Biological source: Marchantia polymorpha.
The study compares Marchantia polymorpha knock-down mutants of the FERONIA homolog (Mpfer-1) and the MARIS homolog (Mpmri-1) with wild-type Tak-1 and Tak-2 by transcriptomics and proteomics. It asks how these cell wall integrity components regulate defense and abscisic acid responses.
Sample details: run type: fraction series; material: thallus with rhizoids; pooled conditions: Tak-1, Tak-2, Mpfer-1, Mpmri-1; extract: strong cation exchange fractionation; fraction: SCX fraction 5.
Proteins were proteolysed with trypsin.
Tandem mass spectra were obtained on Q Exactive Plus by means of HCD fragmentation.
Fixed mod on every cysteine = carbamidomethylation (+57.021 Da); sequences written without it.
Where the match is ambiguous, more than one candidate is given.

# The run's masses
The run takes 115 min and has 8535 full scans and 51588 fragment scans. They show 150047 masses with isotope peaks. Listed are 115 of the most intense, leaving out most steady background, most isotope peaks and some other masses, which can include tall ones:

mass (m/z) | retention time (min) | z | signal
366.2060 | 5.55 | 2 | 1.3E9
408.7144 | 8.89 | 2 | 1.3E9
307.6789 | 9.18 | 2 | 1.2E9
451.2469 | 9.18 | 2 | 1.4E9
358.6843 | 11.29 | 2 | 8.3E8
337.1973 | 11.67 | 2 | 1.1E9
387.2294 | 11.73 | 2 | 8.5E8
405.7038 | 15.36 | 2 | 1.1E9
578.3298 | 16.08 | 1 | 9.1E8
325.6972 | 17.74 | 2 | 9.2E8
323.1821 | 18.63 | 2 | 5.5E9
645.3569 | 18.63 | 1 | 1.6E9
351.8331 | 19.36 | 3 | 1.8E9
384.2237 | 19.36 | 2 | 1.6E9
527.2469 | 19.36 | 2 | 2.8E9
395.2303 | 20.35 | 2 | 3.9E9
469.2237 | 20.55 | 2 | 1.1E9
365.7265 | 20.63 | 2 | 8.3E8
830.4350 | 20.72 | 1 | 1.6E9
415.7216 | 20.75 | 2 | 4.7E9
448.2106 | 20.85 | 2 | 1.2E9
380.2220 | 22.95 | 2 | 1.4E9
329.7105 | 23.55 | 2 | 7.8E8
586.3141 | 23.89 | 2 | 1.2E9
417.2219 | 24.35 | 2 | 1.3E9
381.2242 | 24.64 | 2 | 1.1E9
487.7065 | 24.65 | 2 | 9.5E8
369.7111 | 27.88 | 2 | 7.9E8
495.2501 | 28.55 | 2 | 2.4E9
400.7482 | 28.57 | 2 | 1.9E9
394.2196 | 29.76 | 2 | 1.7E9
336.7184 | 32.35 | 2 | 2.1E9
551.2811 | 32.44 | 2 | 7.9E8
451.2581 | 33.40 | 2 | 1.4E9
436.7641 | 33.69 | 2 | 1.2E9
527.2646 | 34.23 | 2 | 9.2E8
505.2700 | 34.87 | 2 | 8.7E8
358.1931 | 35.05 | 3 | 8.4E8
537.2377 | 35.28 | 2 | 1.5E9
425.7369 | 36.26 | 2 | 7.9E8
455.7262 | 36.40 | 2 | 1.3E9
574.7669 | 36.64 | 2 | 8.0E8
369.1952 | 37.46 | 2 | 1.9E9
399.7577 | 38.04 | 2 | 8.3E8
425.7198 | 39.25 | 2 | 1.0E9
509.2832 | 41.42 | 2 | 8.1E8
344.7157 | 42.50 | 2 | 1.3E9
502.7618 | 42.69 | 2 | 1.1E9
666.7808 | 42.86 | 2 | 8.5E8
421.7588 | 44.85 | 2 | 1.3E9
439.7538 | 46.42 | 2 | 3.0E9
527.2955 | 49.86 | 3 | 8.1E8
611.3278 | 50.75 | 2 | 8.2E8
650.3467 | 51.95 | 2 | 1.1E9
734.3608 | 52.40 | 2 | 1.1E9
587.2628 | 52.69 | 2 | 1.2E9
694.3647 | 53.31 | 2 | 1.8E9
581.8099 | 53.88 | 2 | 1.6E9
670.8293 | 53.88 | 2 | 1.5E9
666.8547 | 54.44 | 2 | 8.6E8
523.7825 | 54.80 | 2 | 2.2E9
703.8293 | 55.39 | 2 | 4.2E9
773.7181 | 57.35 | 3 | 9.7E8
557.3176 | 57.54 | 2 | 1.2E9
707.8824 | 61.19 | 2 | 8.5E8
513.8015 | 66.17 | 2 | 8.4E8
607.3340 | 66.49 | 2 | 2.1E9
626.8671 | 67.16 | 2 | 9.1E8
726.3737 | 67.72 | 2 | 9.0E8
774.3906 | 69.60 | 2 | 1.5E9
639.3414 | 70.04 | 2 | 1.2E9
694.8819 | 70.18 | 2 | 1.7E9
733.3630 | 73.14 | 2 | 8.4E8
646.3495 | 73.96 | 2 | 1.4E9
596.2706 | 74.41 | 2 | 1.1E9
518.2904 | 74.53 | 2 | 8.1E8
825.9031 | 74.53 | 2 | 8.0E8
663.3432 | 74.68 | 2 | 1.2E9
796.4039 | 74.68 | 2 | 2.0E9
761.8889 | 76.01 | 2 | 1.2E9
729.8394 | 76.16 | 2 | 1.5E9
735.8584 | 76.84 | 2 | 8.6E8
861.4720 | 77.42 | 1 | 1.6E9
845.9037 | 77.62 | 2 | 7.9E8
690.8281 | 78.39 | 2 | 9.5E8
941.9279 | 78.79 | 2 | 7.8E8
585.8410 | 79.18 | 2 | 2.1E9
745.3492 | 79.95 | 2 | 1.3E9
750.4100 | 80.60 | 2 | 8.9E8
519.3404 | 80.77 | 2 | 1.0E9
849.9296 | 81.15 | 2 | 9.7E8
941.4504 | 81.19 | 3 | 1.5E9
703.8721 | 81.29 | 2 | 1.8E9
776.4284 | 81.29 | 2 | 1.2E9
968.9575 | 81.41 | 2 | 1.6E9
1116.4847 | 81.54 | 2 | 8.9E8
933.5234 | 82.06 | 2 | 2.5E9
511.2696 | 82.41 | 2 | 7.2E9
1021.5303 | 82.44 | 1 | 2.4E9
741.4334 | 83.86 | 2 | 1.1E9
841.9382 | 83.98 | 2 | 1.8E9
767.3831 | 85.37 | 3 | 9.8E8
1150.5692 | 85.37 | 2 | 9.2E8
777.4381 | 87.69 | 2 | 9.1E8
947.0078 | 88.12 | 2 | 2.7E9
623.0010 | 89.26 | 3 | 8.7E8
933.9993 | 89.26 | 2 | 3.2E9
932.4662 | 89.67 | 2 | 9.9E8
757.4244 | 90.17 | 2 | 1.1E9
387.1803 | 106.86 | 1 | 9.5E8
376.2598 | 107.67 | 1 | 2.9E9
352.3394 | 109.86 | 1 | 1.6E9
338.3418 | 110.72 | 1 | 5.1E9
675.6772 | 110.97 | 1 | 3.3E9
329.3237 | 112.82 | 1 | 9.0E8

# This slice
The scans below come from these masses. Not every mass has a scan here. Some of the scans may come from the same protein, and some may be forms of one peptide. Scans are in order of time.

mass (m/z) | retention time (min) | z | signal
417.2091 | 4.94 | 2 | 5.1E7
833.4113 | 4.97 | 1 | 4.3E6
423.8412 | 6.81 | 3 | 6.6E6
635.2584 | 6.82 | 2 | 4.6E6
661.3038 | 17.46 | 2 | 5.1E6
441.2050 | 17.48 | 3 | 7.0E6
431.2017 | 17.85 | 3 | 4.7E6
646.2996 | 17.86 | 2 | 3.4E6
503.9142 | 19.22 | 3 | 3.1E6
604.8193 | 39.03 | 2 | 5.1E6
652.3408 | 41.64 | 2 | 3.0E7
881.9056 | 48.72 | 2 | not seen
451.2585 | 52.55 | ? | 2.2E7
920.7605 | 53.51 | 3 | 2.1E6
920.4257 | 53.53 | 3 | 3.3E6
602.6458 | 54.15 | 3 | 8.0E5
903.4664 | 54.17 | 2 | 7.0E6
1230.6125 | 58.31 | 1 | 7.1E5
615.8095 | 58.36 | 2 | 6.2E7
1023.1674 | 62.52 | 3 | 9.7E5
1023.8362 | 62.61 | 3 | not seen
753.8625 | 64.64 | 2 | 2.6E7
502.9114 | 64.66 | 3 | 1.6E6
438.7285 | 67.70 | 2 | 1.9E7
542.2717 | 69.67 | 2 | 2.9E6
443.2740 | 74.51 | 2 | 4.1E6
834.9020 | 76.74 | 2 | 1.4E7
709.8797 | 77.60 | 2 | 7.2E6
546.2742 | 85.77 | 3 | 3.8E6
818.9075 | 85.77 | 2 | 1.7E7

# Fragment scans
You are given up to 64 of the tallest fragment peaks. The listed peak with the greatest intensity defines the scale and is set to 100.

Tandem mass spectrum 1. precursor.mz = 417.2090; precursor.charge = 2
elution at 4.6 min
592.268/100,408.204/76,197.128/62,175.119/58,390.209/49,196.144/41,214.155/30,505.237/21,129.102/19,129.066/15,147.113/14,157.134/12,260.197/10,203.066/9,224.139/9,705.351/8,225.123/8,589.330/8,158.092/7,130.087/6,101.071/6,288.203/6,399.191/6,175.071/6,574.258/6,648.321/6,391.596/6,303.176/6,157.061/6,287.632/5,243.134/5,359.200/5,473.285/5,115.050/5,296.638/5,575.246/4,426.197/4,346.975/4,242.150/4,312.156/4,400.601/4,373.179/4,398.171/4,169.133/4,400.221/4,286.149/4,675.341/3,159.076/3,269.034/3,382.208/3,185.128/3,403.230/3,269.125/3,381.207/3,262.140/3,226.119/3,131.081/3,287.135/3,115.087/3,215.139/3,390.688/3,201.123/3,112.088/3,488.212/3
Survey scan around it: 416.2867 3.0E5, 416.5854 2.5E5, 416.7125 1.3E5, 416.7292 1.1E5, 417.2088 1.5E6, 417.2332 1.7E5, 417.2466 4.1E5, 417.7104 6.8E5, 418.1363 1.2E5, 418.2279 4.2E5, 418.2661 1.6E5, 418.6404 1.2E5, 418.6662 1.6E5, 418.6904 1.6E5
Identified fragments: 592.268 [y5], 408.204 [prec-18^2], 175.119 [y1], 390.209 [y3], 214.155 [a2], 505.237 [y4], 203.066 [int(SD)], 224.139 [b2-18], 705.351 [y6], 225.123 [b2-17], 158.092 [y1-17], 101.071 [a1], 175.071 [int(SD-28)], 574.258 [y5-18], 303.176 [y2], 287.632 [y5-18^2], 296.638 [y5^2], 575.246 [y5-17], 426.197 [b4-18], 242.150 [b2], 312.156 [b3-17], 373.179 [y3-17], 286.149 [y2-17], 201.123 [int(IS)], 112.088 [immonium R-17], 488.212 [y4-17]
Proposed peptide: QISDSQR (confidence 0.99)

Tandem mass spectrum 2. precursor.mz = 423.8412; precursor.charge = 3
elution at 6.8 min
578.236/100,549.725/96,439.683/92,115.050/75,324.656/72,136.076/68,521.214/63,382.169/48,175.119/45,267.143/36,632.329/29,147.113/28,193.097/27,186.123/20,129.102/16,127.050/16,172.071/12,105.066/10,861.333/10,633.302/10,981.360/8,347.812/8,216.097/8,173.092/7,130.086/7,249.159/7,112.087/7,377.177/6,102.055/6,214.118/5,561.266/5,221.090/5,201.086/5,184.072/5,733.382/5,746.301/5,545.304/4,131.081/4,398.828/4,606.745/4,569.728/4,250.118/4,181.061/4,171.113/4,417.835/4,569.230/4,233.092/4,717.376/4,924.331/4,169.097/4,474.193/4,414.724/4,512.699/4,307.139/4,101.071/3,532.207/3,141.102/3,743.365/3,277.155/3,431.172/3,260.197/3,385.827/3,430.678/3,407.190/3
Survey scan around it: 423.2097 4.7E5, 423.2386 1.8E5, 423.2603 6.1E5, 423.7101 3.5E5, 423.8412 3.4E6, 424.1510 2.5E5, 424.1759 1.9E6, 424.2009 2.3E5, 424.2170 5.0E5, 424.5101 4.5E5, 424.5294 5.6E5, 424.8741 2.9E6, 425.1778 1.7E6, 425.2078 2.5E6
Identified fragments: 578.236 [y10^2], 549.725 [y9^2], 439.683 [y7^2], 115.050 [b2], 324.656 [y5^2], 136.076 [immonium Y], 521.214 [y8^2], 382.169 [y6^2], 175.119 [y1], 267.143 [y4^2], 193.097 [int(GY-28)], 172.071 [b3], 861.333 [y7-17], 112.087 [immonium R-17], 377.177 [y3], 221.090 [int(GY)], 746.301 [y6-17], 606.745 [y11^2], 569.728 [y10-17^2], 417.835 [prec-18^3], 569.230 [y10-18^2], 474.193 [int(DDRS)], 512.699 [y8-17^2], 431.172 [y7-17^2], 385.827 [y10^3], 430.678 [y7-18^2]
Proposed peptide: GGGGYDDDRSDR (confidence 0.99)

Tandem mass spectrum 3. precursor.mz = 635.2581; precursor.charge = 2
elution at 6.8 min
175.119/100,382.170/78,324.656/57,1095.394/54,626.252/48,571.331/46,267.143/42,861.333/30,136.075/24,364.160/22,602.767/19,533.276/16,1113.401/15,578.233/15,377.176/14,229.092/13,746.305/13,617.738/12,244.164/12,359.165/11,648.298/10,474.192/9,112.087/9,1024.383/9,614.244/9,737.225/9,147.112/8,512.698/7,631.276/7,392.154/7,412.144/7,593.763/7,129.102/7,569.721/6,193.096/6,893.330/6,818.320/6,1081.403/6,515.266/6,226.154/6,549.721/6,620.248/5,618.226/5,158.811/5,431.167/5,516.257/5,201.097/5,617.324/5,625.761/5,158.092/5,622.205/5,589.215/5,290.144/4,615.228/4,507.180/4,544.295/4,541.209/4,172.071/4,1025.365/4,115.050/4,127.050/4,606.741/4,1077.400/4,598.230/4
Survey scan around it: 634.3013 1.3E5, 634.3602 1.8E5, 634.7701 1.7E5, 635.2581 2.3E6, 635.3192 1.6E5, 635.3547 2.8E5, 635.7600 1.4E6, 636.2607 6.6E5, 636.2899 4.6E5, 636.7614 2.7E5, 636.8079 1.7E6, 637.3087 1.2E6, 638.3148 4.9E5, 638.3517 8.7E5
The same neutral mass as scan 2, in a different charge state and at about the same time. Shared peaks include that scan's b2, b3, y1, y3, y6^2, y9^2, y10^2 and y11^2.
Identified fragments: 175.119 [y1], 382.170 [y6^2], 1095.394 [b11], 626.252 [prec-18^2], 861.333 [y7-17], 136.075 [immonium Y], 364.160 [a5], 533.276 [y4], 578.233 [y10^2], 377.176 [y3], 229.092 [b4], 746.305 [y6-17], 359.165 [y3-18], 648.298 [y5], 474.192 [int(DDRS)], 112.087 [immonium R-17], 1024.383 [y8-17], 737.225 [b8], 512.698 [y8-17^2], 631.276 [y5-17], 392.154 [b5], 569.721 [y10-17^2], 893.330 [b9], 1081.403 [y9-17], 515.266 [y4-18], 549.721 [y9^2], 431.167 [y7-17^2], 516.257 [y4-17], 201.097 [a4], 158.092 [y1-17], 622.205 [b7], 290.144 [y2], 507.180 [b6], 541.209 [y9-17^2], 172.071 [b3], 115.050 [b2], 606.741 [y11^2], 1077.400 [b11-18], 598.230 [y11-17^2]
Proposed peptide: GGGGYDDDRSDR (confidence 0.99)

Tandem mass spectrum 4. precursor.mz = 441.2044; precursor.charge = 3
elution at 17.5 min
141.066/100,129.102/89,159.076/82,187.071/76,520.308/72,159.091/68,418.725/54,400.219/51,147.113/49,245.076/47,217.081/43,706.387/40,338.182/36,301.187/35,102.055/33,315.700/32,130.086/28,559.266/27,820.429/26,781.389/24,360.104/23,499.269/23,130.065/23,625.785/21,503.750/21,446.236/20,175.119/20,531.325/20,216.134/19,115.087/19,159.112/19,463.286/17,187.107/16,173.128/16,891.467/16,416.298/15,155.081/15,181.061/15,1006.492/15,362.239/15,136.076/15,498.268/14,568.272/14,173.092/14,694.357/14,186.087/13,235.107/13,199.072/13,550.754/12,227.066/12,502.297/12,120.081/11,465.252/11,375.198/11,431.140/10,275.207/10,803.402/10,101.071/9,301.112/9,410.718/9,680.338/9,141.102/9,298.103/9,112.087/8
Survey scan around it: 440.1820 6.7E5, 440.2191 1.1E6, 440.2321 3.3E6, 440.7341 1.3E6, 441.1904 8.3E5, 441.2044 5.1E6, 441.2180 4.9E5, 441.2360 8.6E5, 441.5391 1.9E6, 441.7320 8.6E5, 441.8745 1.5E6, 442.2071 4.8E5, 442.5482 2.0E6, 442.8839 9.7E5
Identified fragments: 129.102 [y1-18], 159.076 [a2], 187.071 [b2], 520.308 [y5], 159.091 [immonium W], 147.113 [y1], 245.076 [int(DE)], 217.081 [int(DE-28)], 706.387 [y6], 102.055 [immonium E], 130.086 [y1-17], 559.266 [y10-18^2], 820.429 [y7], 360.104 [int(DED)], 625.785 [y11^2], 503.750 [y9^2], 446.236 [y8^2], 216.134 [int(SK)], 463.286 [y4], 891.467 [y8], 1006.492 [y9], 362.239 [y3], 568.272 [y10^2], 186.087 [int(AN)], 227.066 [int(DE-18)], 502.297 [y5-18], 431.140 [b4], 275.207 [y2], 803.402 [y7-17], 301.112 [int(DAN)], 410.718 [y7^2], 298.103 [b3-18]
Proposed peptide: ADEDANWGTSKK (confidence 0.99)

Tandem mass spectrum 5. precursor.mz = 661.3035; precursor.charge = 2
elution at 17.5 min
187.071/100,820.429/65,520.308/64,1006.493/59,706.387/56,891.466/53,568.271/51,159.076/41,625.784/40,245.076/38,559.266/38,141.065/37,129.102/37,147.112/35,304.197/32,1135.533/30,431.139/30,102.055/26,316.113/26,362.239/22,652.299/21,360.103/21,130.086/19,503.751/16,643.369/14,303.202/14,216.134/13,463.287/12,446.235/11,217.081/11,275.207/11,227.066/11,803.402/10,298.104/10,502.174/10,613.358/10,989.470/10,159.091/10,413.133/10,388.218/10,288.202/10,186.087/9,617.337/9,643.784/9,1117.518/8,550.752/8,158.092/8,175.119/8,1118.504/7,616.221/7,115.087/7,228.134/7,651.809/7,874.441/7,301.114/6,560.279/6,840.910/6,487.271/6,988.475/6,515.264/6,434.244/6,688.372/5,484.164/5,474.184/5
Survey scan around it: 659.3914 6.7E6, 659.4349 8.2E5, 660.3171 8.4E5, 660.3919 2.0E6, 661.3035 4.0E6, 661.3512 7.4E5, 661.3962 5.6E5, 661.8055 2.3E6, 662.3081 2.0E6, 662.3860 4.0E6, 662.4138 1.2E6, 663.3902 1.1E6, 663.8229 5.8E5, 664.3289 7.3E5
Same neutral mass as scan 4, at another charge and at about the same time. Recurring here: scan 4's y6, y7, y8, y8^2, y9, y9^2, y10^2 and y11^2.
Identified fragments: 187.071 [b2], 820.429 [y7], 520.308 [y5], 1006.493 [y9], 706.387 [y6], 891.466 [y8], 568.271 [y10^2], 159.076 [a2], 625.784 [y11^2], 245.076 [int(DE)], 559.266 [y10-18^2], 129.102 [y1-18], 147.112 [y1], 1135.533 [y10], 431.139 [b4], 102.055 [immonium E], 316.113 [b3], 362.239 [y3], 652.299 [prec-18^2], 360.103 [int(DED)], 130.086 [y1-17], 503.751 [y9^2], 216.134 [int(SK)], 463.287 [y4], 446.235 [y8^2], 217.081 [int(DE-28)], 275.207 [y2], 227.066 [int(DE-18)], 803.402 [y7-17], 298.104 [b3-18], 502.174 [b5], 989.470 [y9-17], 159.091 [immonium W], 413.133 [b4-18], 186.087 [int(AN)], 1117.518 [y10-18], 158.092 [int(AN-28)], 1118.504 [y10-17], 616.221 [b6], 874.441 [y8-17], 301.114 [int(DAN)], 988.475 [y9-18], 688.372 [y6-18], 484.164 [b5-18], 474.184 [a5]
Proposed peptide: ADEDANWGTSKK (confidence 0.99)

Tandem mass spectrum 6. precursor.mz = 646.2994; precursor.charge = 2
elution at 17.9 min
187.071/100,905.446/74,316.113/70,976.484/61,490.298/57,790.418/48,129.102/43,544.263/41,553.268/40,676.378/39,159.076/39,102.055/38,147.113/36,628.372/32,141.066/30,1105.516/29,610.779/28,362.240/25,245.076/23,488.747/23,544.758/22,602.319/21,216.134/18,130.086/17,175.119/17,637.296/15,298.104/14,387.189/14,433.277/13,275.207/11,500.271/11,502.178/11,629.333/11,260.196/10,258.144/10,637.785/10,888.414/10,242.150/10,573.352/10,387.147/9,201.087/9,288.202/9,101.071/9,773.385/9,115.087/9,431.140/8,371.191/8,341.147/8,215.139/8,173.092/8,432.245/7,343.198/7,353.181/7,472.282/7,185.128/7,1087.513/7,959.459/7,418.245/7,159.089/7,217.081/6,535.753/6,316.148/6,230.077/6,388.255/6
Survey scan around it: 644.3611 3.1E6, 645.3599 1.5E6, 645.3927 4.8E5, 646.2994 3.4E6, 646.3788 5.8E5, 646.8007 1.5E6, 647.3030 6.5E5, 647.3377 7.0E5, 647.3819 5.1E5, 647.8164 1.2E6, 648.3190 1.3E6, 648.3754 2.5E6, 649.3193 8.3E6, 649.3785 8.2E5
Identified fragments: 187.071 [b2], 905.446 [y8], 316.113 [b3], 976.484 [y9], 490.298 [y5], 790.418 [y7], 129.102 [y1-18], 544.263 [y10-18^2], 553.268 [y10^2], 676.378 [y6], 159.076 [a2], 102.055 [immonium E], 147.113 [y1], 1105.516 [y10], 610.779 [y11^2], 362.240 [y3], 245.076 [int(DE)], 488.747 [y9^2], 544.758 [y10-17^2], 216.134 [int(SK)], 130.086 [y1-17], 637.296 [prec-18^2], 298.104 [b3-18], 433.277 [y4], 275.207 [y2], 502.178 [b5], 637.785 [prec-17^2], 888.414 [y8-17], 387.147 [b4], 201.087 [int(EA)], 431.140 [int(DEAD)], 173.092 [int(EA-28)], 472.282 [y5-18], 1087.513 [y10-18], 959.459 [y9-17], 159.089 [immonium W], 217.081 [int(DE-28)], 230.077 [int(DN)]
Proposed peptide: ADEADNWGASKK (confidence 0.99)

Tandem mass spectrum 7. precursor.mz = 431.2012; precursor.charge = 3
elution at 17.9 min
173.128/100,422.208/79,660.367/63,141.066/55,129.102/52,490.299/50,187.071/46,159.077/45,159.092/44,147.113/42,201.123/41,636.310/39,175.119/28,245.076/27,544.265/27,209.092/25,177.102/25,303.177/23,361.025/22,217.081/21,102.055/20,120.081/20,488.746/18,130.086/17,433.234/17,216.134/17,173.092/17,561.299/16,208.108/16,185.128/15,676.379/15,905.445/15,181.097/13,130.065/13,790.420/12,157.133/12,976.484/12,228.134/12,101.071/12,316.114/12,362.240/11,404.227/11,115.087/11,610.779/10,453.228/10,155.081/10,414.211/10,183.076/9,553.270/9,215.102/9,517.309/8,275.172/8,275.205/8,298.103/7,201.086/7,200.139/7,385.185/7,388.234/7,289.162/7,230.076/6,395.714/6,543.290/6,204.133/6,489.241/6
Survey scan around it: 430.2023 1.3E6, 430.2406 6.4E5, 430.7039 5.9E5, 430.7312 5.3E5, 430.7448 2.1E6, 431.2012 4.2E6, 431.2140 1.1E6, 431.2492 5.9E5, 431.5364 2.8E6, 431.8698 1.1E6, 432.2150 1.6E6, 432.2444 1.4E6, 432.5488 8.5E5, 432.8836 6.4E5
Same neutral mass as scan 6, at another charge and at about the same time. The peaks in common include scan 6's y5, y6, y7, y8, y9, y9^2, y10^2 and y11^2.
Identified fragments: 129.102 [y1-18], 490.299 [y5], 187.071 [b2], 159.077 [a2], 159.092 [immonium W], 147.113 [y1], 544.265 [y10-18^2], 102.055 [immonium E], 488.746 [y9^2], 130.086 [y1-17], 676.379 [y6], 905.445 [y8], 790.420 [y7], 976.484 [y9], 316.114 [b3], 362.240 [y3], 610.779 [y11^2], 453.228 [y8^2], 553.270 [y10^2], 275.205 [y2], 298.103 [b3-18], 395.714 [y7^2]
Proposed peptide: ADEADNWGASKK (confidence 0.99)

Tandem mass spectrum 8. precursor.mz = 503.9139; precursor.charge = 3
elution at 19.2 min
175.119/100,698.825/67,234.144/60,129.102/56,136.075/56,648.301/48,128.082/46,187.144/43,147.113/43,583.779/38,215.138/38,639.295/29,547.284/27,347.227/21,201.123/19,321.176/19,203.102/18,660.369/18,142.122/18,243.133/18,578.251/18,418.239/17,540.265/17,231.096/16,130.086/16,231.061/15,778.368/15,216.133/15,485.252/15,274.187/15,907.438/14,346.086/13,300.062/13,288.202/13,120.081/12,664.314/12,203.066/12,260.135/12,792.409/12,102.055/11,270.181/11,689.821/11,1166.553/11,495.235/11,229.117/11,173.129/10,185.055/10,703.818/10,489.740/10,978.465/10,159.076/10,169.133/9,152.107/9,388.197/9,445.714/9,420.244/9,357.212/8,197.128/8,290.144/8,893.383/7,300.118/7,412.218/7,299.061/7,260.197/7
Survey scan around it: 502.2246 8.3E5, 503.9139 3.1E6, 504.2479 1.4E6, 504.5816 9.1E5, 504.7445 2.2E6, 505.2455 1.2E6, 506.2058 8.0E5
Identified fragments: 698.825 [y13^2], 234.144 [y2], 129.102 [y1-18], 648.301 [y12^2], 187.144 [a2], 147.113 [y1], 583.779 [y11^2], 215.138 [b2], 639.295 [y12-18^2], 201.123 [int(EV-28)], 321.176 [y3], 203.102 [int(TE-28)], 540.265 [y10^2], 231.096 [int(TE)], 130.086 [y1-17], 216.133 [y2-18], 907.438 [y8], 664.314 [y6], 792.409 [y7], 102.055 [immonium E], 689.821 [y13-18^2], 1166.553 [y11], 229.117 [int(EV)], 489.740 [y9^2], 978.465 [y9], 388.197 [y7-17^2], 420.244 [y4], 197.128 [b2-18]
Proposed peptide: LTESTADKDEVSSK (confidence 0.99)

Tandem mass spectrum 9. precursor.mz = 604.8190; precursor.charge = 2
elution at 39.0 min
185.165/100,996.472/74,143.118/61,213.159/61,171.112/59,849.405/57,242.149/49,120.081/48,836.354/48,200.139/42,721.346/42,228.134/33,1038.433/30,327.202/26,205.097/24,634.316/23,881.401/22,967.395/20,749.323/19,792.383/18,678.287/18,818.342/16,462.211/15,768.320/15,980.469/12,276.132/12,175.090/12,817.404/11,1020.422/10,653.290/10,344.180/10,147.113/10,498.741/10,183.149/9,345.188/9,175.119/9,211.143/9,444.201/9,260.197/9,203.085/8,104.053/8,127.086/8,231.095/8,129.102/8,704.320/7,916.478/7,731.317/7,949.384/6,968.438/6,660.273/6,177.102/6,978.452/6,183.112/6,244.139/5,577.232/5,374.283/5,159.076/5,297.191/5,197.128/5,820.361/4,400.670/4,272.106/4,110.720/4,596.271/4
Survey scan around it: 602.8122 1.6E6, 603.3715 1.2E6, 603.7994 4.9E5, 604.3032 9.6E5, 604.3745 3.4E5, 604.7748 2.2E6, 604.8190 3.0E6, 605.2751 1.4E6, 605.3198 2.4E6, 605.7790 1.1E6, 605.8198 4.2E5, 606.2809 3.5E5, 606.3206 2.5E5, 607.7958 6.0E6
Identified fragments: 185.165 [a2], 996.472 [y11], 213.159 [b2], 849.405 [y10], 120.081 [immonium F], 200.139 [y2-18], 721.346 [y8], 634.316 [y7], 792.383 [y9], 276.132 [int(FGA)], 147.113 [y1], 498.741 [y11^2], 129.102 [y1-18], 704.320 [y8-17]
Proposed peptide: LVFGASGSNGTAK (confidence 0.99)

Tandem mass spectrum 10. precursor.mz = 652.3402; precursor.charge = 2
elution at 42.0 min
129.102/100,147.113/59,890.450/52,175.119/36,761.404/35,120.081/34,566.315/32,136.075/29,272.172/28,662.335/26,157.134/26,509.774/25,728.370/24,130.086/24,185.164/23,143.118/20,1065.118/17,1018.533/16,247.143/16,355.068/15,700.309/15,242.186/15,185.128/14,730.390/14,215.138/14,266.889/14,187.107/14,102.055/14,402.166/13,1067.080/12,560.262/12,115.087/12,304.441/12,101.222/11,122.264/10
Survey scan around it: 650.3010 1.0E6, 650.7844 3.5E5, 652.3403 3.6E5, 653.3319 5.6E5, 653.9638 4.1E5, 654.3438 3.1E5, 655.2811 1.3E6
Identified fragments: none
Proposed peptide: unidentified

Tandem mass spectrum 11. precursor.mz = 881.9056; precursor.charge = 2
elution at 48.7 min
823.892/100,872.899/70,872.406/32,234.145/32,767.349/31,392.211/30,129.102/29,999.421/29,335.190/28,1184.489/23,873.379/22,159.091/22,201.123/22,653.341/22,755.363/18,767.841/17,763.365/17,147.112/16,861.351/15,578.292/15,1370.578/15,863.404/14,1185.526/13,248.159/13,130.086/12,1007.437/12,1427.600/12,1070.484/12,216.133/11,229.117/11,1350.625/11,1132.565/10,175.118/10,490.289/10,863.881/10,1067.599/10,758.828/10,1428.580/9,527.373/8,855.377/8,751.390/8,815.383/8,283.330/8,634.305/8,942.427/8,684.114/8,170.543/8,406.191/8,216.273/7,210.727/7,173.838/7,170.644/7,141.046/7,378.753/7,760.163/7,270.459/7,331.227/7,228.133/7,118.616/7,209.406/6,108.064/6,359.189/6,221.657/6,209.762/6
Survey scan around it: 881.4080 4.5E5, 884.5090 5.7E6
Identified fragments: 823.892 [y15^2], 872.899 [prec-17^2], 872.406 [prec-18^2], 234.145 [y2], 767.349 [y14^2], 392.211 [y4], 129.102 [y1-18], 999.421 [b9], 335.190 [y3], 1184.489 [b11], 159.091 [immonium W], 201.123 [a2], 755.363 [b7], 763.365 [y7], 147.112 [y1], 578.292 [y5], 1370.578 [b12], 130.086 [y1-17], 1007.437 [y9], 1427.600 [b13], 1070.484 [b10], 216.133 [y2-18], 229.117 [b2], 758.828 [y14-17^2], 815.383 [y15-17^2]
Proposed peptide: DLPSRADEDANWGTSK via the M+1 peak (confidence 0.99)

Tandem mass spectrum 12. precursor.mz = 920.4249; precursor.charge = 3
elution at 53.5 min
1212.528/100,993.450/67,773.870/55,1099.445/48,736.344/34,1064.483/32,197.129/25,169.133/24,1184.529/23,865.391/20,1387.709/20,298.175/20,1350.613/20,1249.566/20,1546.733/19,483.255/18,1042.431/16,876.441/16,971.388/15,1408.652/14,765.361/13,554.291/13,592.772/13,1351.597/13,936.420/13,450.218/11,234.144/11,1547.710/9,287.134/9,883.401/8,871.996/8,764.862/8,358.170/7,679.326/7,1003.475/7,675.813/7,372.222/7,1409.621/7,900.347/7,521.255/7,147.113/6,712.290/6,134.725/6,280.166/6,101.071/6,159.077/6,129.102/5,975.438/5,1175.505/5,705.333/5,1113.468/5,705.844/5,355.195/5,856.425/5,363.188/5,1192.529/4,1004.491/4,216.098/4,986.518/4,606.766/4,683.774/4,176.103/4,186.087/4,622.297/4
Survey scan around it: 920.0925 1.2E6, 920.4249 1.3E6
Identified fragments: 1212.528 [b13], 993.450 [y11], 773.870 [y17^2], 1099.445 [b12], 736.344 [y8], 1064.483 [y12], 197.129 [int(PV)], 169.133 [int(PV-28)], 1184.529 [a13], 865.391 [y9], 298.175 [int(PVT)], 1350.613 [y15], 1249.566 [y14], 1546.733 [y17], 483.255 [int(PVTGQ)], 1042.431 [b11], 971.388 [b10], 1408.652 [b15], 765.361 [y17-17^2], 554.291 [int(PVTGQA)], 936.420 [y10], 450.218 [y4], 234.144 [y2], 287.134 [int(TGQ)], 883.401 [b19^2], 764.862 [y17-18^2], 358.170 [int(TGQA)], 679.326 [y7], 675.813 [y15^2], 900.347 [b9], 521.255 [y5], 147.113 [y1], 712.290 [b7], 280.166 [int(PVT-18)], 101.071 [immonium Q], 159.077 [int(TG)], 129.102 [y1-18], 975.438 [y11-18], 1175.505 [y13-17], 355.195 [int(PVTG)], 363.188 [y3], 1192.529 [y13], 216.098 [int(GGT)], 606.766 [b13^2], 186.087 [int(GQ)], 622.297 [y6]
Proposed peptide: VDGSSEHGMAAGIPVTGQAGAEGGTASESK via the M+1 peak (confidence 0.99)

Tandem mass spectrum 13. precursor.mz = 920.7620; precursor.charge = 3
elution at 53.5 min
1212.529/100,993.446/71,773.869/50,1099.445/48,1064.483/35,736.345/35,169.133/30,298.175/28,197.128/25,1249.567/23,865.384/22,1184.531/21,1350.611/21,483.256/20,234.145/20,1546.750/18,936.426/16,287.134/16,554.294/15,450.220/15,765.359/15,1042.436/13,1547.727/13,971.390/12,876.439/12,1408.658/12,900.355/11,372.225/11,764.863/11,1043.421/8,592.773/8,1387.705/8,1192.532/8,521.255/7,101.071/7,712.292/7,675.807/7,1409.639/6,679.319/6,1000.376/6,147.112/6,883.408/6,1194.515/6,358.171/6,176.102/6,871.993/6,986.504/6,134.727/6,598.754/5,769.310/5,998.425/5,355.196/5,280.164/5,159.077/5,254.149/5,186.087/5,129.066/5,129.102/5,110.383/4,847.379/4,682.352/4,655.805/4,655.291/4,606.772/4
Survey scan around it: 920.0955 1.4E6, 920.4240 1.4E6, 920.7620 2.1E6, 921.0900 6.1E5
Identified fragments: 1212.529 [b13], 993.446 [y11], 773.869 [y17^2], 1099.445 [b12], 1064.483 [y12], 736.345 [y8], 169.133 [int(PV-28)], 298.175 [int(PVT)], 197.128 [int(PV)], 1249.567 [y14], 865.384 [y9], 1184.531 [a13], 1350.611 [y15], 483.256 [int(PVTGQ)], 234.145 [y2], 1546.750 [y17], 936.426 [y10], 287.134 [int(TGQ)], 554.294 [int(PVTGQA)], 450.220 [y4], 765.359 [y17-17^2], 1042.436 [b11], 971.390 [b10], 1408.658 [b15], 900.355 [b9], 764.863 [y17-18^2], 1192.532 [y13], 521.255 [y5], 101.071 [immonium Q], 712.292 [b7], 675.807 [y15^2], 679.319 [y7], 147.112 [y1], 883.408 [b19^2], 1194.515 [b13-18], 358.171 [int(TGQA)], 769.310 [b8], 355.196 [int(PVTG)], 280.164 [int(PVT-18)], 159.077 [int(TG)], 186.087 [int(GQ)], 129.066 [int(AG)], 129.102 [y1-18], 847.379 [y9-18], 655.291 [b14^2], 606.772 [b13^2]
Proposed peptide: VDGSSEHGMAAGIPVTGQAGAEGGTASESK via the M+2 peak (confidence 0.99)

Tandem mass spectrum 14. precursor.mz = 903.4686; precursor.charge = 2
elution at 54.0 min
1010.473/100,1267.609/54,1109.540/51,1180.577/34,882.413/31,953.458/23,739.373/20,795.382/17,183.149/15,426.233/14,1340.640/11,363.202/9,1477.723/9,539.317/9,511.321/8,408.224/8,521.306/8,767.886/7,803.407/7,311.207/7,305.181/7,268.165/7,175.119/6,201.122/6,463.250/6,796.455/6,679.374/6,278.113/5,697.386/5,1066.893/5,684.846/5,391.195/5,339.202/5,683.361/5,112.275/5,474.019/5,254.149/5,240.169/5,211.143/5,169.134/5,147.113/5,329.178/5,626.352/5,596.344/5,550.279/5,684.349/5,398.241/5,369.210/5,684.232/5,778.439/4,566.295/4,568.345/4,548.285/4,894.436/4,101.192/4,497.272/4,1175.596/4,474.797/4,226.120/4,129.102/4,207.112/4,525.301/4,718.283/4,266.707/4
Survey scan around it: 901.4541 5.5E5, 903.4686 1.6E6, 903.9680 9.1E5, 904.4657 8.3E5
Identified fragments: 1010.473 [y12], 1267.609 [y15], 1109.540 [y13], 1180.577 [y14], 882.413 [y10], 953.458 [y11], 739.373 [y17^2], 795.382 [y9], 183.149 [int(PI-28)], 426.233 [b5], 539.317 [b6], 511.321 [a6], 408.224 [b5-18], 521.306 [b6-18], 767.886 [y18^2], 803.407 [y19^2], 305.181 [y3], 268.165 [int(GPI)], 201.122 [b2], 463.250 [y5], 796.455 [b9], 679.374 [b8-18], 697.386 [b8], 339.202 [int(AGPI)], 254.149 [b3-18], 211.143 [int(PI)], 147.113 [y1], 329.178 [b4], 626.352 [b7], 550.279 [y6], 398.241 [a5], 369.210 [int(PISA)], 778.439 [b9-18], 226.120 [int(AGP)], 129.102 [y1-18], 525.301 [int(PISAVG)]
Proposed peptide: LSAGPISAVGASGSTSSASAK (confidence 0.99)

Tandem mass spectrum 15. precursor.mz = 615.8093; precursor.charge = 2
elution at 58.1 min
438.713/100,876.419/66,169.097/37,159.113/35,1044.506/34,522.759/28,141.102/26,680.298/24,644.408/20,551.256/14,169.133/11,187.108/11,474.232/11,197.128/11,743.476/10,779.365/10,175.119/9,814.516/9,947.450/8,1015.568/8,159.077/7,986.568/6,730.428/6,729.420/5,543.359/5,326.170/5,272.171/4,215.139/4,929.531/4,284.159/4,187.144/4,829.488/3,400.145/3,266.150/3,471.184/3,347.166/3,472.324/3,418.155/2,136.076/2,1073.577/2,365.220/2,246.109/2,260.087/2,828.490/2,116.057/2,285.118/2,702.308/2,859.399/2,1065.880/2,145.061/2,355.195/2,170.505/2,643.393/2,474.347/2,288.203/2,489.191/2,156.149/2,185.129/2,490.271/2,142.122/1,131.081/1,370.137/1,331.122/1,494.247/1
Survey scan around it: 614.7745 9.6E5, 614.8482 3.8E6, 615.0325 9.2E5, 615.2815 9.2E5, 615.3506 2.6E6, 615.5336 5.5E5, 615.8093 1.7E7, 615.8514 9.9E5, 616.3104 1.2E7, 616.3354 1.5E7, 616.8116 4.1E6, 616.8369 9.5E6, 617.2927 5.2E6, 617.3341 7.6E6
Identified fragments: 438.713 [y8^2], 876.419 [y8], 169.097 [b2-18], 159.113 [a2], 1044.506 [y10], 522.759 [y10^2], 680.298 [y6], 551.256 [y5], 169.133 [int(VP-28)], 187.108 [b2], 474.232 [y9^2], 197.128 [int(VP)], 779.365 [y7], 175.119 [y1], 947.450 [y9], 326.170 [int(PVE)], 284.159 [b3], 266.150 [b3-18], 347.166 [y3], 365.220 [int(VPAP)], 859.399 [y8-17], 355.195 [b4]
Proposed peptide: SVPAPVEGFGDR (confidence 0.99)

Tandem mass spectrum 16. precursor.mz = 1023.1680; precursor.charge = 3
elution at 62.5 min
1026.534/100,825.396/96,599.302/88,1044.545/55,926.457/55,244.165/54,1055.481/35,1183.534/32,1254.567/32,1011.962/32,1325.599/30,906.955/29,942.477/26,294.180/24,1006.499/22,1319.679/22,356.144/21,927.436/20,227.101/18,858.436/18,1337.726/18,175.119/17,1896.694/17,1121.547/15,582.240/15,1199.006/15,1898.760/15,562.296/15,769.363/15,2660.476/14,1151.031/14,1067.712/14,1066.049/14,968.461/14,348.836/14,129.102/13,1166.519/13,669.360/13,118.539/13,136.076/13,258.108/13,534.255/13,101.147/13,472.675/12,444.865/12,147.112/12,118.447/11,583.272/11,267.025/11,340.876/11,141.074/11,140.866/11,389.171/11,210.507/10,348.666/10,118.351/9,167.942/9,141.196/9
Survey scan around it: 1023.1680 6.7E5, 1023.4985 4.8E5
Identified fragments: 1026.534 [b10-18], 825.396 [y7], 599.302 [y5], 1044.545 [b10], 926.457 [y8], 244.165 [y2], 1055.481 [y9], 1183.534 [y10], 1254.567 [y11], 1011.962 [y19^2], 1325.599 [y12], 906.955 [b18^2], 942.477 [b19^2], 294.180 [int(PPV)], 1006.499 [b20^2], 356.144 [b3], 227.101 [b2], 858.436 [b8-18], 1337.726 [b13], 1121.547 [b22^2], 582.240 [int(PEPEE)], 562.296 [b11-18^2], 129.102 [y1-18], 1166.519 [y10-17], 669.360 [b13^2], 258.108 [int(QE)], 534.255 [b5-18], 147.112 [y1], 583.272 [y10-18^2]
Proposed peptide: EPEPVRPAPAPPVSTSEAAQETPEPEEPK via the M+1 peak (confidence 0.90)

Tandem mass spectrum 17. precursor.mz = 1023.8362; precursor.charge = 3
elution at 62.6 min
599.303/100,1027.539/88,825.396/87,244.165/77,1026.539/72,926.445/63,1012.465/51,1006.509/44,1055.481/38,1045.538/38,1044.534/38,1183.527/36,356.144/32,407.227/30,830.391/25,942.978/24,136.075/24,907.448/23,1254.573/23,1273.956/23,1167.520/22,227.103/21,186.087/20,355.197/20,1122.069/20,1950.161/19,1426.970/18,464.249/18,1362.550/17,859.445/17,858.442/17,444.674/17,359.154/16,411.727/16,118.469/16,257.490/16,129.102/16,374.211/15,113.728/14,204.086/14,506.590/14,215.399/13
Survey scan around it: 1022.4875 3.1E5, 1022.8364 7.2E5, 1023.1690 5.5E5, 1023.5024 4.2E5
Identified fragments: 599.303 [y5], 1027.539 [b10-17], 825.396 [y7], 244.165 [y2], 1026.539 [b10-18], 926.445 [y8], 1006.509 [b20^2], 1055.481 [y9], 1045.538 [b10 isotope], 1044.534 [b10], 1183.527 [y10], 356.144 [b3], 1254.573 [y11], 227.103 [b2], 355.197 [y3-18], 859.445 [b8-17], 858.442 [b8-18], 359.154 [int(QET)], 129.102 [y1-18]
Proposed peptide: EPEPVRPAPAPPVSTSEAAQETPEPEEPK via the M+3 peak (confidence 0.90)

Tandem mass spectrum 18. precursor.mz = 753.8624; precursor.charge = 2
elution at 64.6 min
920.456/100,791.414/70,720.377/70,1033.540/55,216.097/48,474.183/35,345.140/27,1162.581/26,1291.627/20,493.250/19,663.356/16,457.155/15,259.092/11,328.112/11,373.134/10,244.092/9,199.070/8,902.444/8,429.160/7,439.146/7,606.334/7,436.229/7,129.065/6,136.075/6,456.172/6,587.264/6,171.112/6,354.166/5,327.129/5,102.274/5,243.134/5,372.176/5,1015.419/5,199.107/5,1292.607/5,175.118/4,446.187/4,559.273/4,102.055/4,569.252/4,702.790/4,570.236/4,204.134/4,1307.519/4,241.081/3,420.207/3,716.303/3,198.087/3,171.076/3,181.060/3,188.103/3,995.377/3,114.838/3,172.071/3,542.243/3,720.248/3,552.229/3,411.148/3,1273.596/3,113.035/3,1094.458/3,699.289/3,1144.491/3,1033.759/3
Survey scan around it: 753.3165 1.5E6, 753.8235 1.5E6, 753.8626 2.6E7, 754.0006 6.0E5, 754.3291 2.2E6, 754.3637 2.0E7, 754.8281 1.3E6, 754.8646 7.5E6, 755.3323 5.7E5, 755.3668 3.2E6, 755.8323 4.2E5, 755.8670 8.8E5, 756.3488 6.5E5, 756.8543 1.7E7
Identified fragments: 920.456 [y10], 791.414 [y9], 720.377 [y8], 1033.540 [y11], 216.097 [b2], 474.183 [b4], 345.140 [b3], 1162.581 [y12], 1291.627 [y13], 493.250 [y5], 663.356 [y7], 457.155 [b4-17], 259.092 [int(EE)], 328.112 [b3-17], 373.134 [int(NEE)], 244.092 [int(NE)], 199.070 [b2-17], 902.444 [y10-18], 606.334 [y6], 436.229 [y4], 129.065 [int(AG)], 456.172 [b4-18], 587.264 [b5], 171.112 [int(GL)], 354.166 [int(EEI-18)], 327.129 [b3-18], 243.134 [int(EI)], 372.176 [int(EEI)], 175.118 [y1], 446.187 [a4], 559.273 [a5], 102.055 [immonium E], 569.252 [b5-18], 570.236 [b5-17], 241.081 [int(EE-18)], 716.303 [b6], 198.087 [b2-18], 188.103 [a2], 172.071 [int(GGG)]
Proposed peptide: TNEEIEAGGLGGGFR (confidence 0.99)

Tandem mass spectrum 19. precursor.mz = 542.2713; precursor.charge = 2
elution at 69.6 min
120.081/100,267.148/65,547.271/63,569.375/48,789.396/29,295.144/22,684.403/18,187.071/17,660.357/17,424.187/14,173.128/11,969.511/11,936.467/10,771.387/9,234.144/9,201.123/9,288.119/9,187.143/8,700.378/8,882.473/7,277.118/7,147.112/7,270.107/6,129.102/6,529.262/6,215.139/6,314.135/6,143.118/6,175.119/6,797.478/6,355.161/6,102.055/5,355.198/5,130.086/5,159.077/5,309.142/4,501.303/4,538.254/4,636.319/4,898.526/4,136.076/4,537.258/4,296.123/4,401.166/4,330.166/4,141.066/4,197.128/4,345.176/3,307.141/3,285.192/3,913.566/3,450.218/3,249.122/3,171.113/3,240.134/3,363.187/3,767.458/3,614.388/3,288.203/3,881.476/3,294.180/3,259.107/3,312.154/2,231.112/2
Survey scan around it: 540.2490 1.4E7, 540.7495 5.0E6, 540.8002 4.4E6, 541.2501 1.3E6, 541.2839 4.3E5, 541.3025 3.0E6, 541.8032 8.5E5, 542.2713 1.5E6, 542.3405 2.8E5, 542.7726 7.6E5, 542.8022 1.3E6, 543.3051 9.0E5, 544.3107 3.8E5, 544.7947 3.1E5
Identified fragments: 120.081 [immonium F], 267.148 [a2], 547.271 [y5], 789.396 [y7], 295.144 [b2], 660.357 [y6], 424.187 [b3], 936.467 [y8], 771.387 [y7-18], 234.144 [y2], 277.118 [int(FE)], 147.112 [y1], 129.102 [y1-18], 529.262 [y5-18], 314.135 [int(PSE)], 102.055 [immonium E], 130.086 [y1-17], 296.123 [int(PSE-18)], 401.166 [int(PSES)], 345.176 [y3-18], 450.218 [y4], 249.122 [int(FE-28)], 363.187 [y3], 259.107 [int(FE-18)]
Proposed peptide: FFELPSESK (confidence 0.99)

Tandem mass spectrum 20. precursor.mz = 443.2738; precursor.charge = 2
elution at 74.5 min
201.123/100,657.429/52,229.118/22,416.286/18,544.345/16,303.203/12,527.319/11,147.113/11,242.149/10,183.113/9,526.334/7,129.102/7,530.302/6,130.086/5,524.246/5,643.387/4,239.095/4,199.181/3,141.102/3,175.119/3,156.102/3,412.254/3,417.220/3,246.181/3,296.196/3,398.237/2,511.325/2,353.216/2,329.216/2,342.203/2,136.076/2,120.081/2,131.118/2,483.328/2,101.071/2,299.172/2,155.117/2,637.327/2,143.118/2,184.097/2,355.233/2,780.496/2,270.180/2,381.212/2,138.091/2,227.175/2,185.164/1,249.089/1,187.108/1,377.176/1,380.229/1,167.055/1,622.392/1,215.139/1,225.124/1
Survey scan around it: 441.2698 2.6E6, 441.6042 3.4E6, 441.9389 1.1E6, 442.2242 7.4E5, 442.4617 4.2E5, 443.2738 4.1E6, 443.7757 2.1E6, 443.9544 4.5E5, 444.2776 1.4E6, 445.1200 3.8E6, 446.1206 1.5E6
Identified fragments: 201.123 [a2], 657.429 [y6], 229.118 [b2], 416.286 [y4], 544.345 [y5], 303.203 [y3], 527.319 [y5-17], 147.113 [y1], 242.149 [int(LQ)], 129.102 [y1-18], 130.086 [y1-17], 199.181 [int(LL-28)], 412.254 [int(LQLG)], 246.181 [y2], 398.237 [int(QLGV)], 329.216 [y6^2], 342.203 [b3], 101.071 [immonium Q], 299.172 [int(QLG)], 355.233 [int(LLQ)], 270.180 [int(LGV)], 227.175 [int(LL)]
Proposed peptide: DLLQLGVK (confidence 0.99)

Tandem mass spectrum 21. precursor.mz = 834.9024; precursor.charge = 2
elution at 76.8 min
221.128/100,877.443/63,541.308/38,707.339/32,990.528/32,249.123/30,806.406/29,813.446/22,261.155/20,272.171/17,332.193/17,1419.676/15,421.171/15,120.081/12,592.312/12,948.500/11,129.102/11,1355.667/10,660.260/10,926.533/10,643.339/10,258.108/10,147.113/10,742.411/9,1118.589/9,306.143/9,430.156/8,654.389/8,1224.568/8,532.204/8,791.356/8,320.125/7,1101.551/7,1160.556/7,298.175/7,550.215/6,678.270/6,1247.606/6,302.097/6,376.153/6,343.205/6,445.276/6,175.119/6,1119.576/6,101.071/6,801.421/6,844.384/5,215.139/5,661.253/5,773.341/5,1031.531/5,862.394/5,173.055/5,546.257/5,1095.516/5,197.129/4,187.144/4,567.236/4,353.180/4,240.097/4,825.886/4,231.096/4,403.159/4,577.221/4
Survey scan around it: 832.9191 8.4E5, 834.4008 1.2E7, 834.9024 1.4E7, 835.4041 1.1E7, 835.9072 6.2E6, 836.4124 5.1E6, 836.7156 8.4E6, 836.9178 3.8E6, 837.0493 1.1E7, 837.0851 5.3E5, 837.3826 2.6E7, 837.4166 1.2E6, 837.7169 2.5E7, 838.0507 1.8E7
Identified fragments: 541.308 [y5], 272.171 [y2], 120.081 [immonium F], 948.500 [y8], 654.389 [y6], 1224.568 [y10], 298.175 [b3-18], 343.205 [y3], 175.119 [y1], 801.421 [y7], 215.139 [b2], 1031.531 [y9-64], 1095.516 [y9], 197.129 [b2-18], 187.144 [a2], 825.886 [prec-18^2]
Proposed peptide: LTTEEM[+15.9949]FM[+15.9949]LPTAPR (confidence 0.99)

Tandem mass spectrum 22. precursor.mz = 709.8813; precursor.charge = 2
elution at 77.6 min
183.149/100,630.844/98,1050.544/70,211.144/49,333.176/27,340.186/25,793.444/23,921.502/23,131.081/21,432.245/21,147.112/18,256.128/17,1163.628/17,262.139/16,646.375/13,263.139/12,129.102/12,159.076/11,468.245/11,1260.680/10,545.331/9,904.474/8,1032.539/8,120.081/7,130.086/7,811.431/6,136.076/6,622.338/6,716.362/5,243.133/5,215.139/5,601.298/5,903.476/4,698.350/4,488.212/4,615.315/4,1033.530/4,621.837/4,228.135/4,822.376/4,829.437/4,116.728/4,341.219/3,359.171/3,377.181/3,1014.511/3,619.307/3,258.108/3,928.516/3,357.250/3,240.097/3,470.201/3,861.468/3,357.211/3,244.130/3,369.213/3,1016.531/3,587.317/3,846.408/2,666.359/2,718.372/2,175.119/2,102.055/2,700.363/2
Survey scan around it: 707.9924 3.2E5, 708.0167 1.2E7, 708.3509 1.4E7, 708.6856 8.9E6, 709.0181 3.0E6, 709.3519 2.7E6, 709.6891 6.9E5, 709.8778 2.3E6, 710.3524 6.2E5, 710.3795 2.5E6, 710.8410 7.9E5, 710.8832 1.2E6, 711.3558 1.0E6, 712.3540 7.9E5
Identified fragments: 183.149 [int(PI-28)], 630.844 [y11^2], 1050.544 [y9], 211.144 [int(PI)], 333.176 [y3], 340.186 [int(PIE)], 793.444 [y7], 921.502 [y8], 131.081 [a2], 432.245 [y4], 147.112 [y1], 256.128 [b3], 1163.628 [y10], 262.139 [y2], 646.375 [y6], 129.102 [y1-18], 159.076 [b2], 468.245 [int(PIEQ)], 1260.680 [y11], 545.331 [y5], 904.474 [y8-17], 1032.539 [y9-18], 120.081 [immonium F], 130.086 [y1-17], 622.338 [y11-18^2 isotope], 716.362 [int(PIEQFT)], 243.133 [int(IE)], 215.139 [int(TI)], 615.315 [int(PIEQF)], 621.837 [y11-18^2], 228.135 [a3], 341.219 [a4], 359.171 [int(QFT-18)], 377.181 [int(QFT)], 258.108 [int(EQ)], 240.097 [int(EQ-18)], 244.130 [y2-18], 369.213 [b4], 666.359 [y12^2], 102.055 [immonium E]
Proposed peptide: SAPIEQFTIVADK (confidence 0.99)

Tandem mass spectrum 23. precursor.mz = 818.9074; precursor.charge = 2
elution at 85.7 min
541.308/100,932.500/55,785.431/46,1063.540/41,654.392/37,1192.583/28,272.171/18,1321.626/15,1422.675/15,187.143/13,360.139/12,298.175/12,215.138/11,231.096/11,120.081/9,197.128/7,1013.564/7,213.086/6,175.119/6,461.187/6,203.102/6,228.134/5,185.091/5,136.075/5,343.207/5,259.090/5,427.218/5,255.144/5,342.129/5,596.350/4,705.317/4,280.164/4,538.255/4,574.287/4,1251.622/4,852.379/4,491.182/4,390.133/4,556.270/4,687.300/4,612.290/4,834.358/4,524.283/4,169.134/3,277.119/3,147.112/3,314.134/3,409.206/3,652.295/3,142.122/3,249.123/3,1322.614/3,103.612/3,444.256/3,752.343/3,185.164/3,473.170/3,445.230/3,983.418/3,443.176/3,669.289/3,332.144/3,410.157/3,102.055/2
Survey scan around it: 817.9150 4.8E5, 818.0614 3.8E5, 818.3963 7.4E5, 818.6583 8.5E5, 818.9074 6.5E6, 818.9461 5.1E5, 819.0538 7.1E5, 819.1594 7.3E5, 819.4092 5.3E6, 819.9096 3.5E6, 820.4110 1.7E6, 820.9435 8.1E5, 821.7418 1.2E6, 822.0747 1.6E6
Compared with scan 21, the neutral mass is about 31.99 Da lighter. Recurring here: that scan's b2, y1, y2, y3, y5 and y6. Moved by the same mass: scan 21's y9 to 1063.540, y10 to 1192.583.
Identified fragments: 541.308 [y5], 932.500 [y8], 785.431 [y7], 1063.540 [y9], 654.392 [y6], 1192.583 [y10], 272.171 [y2], 1321.626 [y11], 1422.675 [y12], 187.143 [a2], 360.139 [int(TEE)], 298.175 [b3-18], 215.138 [b2], 231.096 [int(TE)], 120.081 [immonium F], 197.128 [b2-18], 213.086 [int(TE-18)], 175.119 [y1], 461.187 [int(TTEE)], 203.102 [int(TT)], 185.091 [int(TT-18)], 343.207 [y3], 259.090 [int(EE)], 427.218 [b4-18], 255.144 [y2-17], 342.129 [int(TEE-18)], 705.317 [b6], 852.379 [b7], 491.182 [int(TEEM)], 390.133 [int(EEM)], 687.300 [b6-18], 524.283 [y5-17], 314.134 [int(TTE-18)], 444.256 [y4], 445.230 [b4], 983.418 [b8], 332.144 [int(TTE)], 410.157 [int(MFM)], 102.055 [immonium E]
Proposed peptide: LTTEEMFMLPTAPR (confidence 0.99)

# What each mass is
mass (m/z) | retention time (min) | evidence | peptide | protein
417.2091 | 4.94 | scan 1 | QISDSQR | Uncharacterized protein (A0A176VJN6)
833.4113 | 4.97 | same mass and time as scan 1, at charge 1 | QISDSQR | Uncharacterized protein (A0A176VJN6)
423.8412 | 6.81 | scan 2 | GGGGYDDDRSDR | Uncharacterized protein (A0A176VJN6)
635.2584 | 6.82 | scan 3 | GGGGYDDDRSDR | Uncharacterized protein (A0A176VJN6)
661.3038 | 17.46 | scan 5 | ADEDANWGTSKK | Uncharacterized protein (A0A176VJN6)
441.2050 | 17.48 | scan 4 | ADEDANWGTSKK | Uncharacterized protein (A0A176VJN6)
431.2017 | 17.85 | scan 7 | ADEADNWGASKK | Uncharacterized protein (A0A176VJN6)
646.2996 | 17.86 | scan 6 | ADEADNWGASKK | Uncharacterized protein (A0A176VJN6)
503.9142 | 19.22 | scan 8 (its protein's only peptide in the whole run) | LTESTADKDEVSSK | Uncharacterized protein (A0A176W800) (rests on one peptide)
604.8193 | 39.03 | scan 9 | LVFGASGSNGTAK | Uncharacterized protein (A0A176WKX2)
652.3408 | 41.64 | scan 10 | unknown | -
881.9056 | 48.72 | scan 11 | DLPSRADEDANWGTSK via the M+1 peak | Uncharacterized protein (A0A176VJN6)
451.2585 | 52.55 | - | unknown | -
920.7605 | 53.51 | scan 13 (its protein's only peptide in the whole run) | VDGSSEHGMAAGIPVTGQAGAEGGTASESK via the M+2 peak | FHA domain-containing protein (A0A176VR41) (rests on one peptide)
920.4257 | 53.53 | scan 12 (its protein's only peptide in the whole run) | VDGSSEHGMAAGIPVTGQAGAEGGTASESK via the M+1 peak | FHA domain-containing protein (A0A176VR41) (rests on one peptide)
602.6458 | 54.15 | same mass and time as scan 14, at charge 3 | LSAGPISAVGASGSTSSASAK | Uncharacterized protein (A0A176WKX2)
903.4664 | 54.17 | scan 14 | LSAGPISAVGASGSTSSASAK | Uncharacterized protein (A0A176WKX2)
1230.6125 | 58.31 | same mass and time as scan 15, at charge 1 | SVPAPVEGFGDR | Uncharacterized protein (A0A176VJN6)
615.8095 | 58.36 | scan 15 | SVPAPVEGFGDR | Uncharacterized protein (A0A176VJN6)
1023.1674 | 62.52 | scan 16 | EPEPVRPAPAPPVSTSEAAQETPEPEEPK via the M+1 peak | Uncharacterized protein (A0A176WKX2)
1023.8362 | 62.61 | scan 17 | EPEPVRPAPAPPVSTSEAAQETPEPEEPK via the M+3 peak | Uncharacterized protein (A0A176WKX2)
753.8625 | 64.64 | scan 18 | TNEEIEAGGLGGGFR | Uncharacterized protein (A0A176VJN6)
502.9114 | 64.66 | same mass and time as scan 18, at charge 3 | TNEEIEAGGLGGGFR | Uncharacterized protein (A0A176VJN6)
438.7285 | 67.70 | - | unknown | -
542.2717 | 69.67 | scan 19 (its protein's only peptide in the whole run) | FFELPSESK | Fe2OG dioxygenase domain-containing protein (A0AAF6AP35) (rests on one peptide)
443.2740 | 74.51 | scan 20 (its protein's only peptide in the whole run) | DLLQLGVK | Transcription termination factor MTERF4, chloroplastic (A0A176WQW9) (rests on one peptide)
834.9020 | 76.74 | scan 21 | LTTEEM[+15.9949]FM[+15.9949]LPTAPR | Uncharacterized protein (A0A176VJN6)
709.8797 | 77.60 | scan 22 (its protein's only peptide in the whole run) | SAPIEQFTIVADK | Obg family GTPase CgtA (A0A176WCD3) (rests on one peptide)
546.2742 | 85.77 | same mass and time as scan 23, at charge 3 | LTTEEMFMLPTAPR | Uncharacterized protein (A0A176VJN6)
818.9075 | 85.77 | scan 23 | LTTEEMFMLPTAPR | Uncharacterized protein (A0A176VJN6)

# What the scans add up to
- Scans 1, 2, 3, 4, 5, 6, 7, 11, 15, 18, 21 and 23: 8 peptides of Uncharacterized protein (AXG93_517s1380, A0A176VJN6). These scans cover residues 71-91, 94-108, 166-177, 193-204 and 212-240 of its 508 residues.
- Scans 9, 14, 16 and 17: 3 peptides of Uncharacterized protein (AXG93_1193s1030, A0A176WKX2). These scans cover residues 192-220, 238-258 and 284-296 of its 329 residues.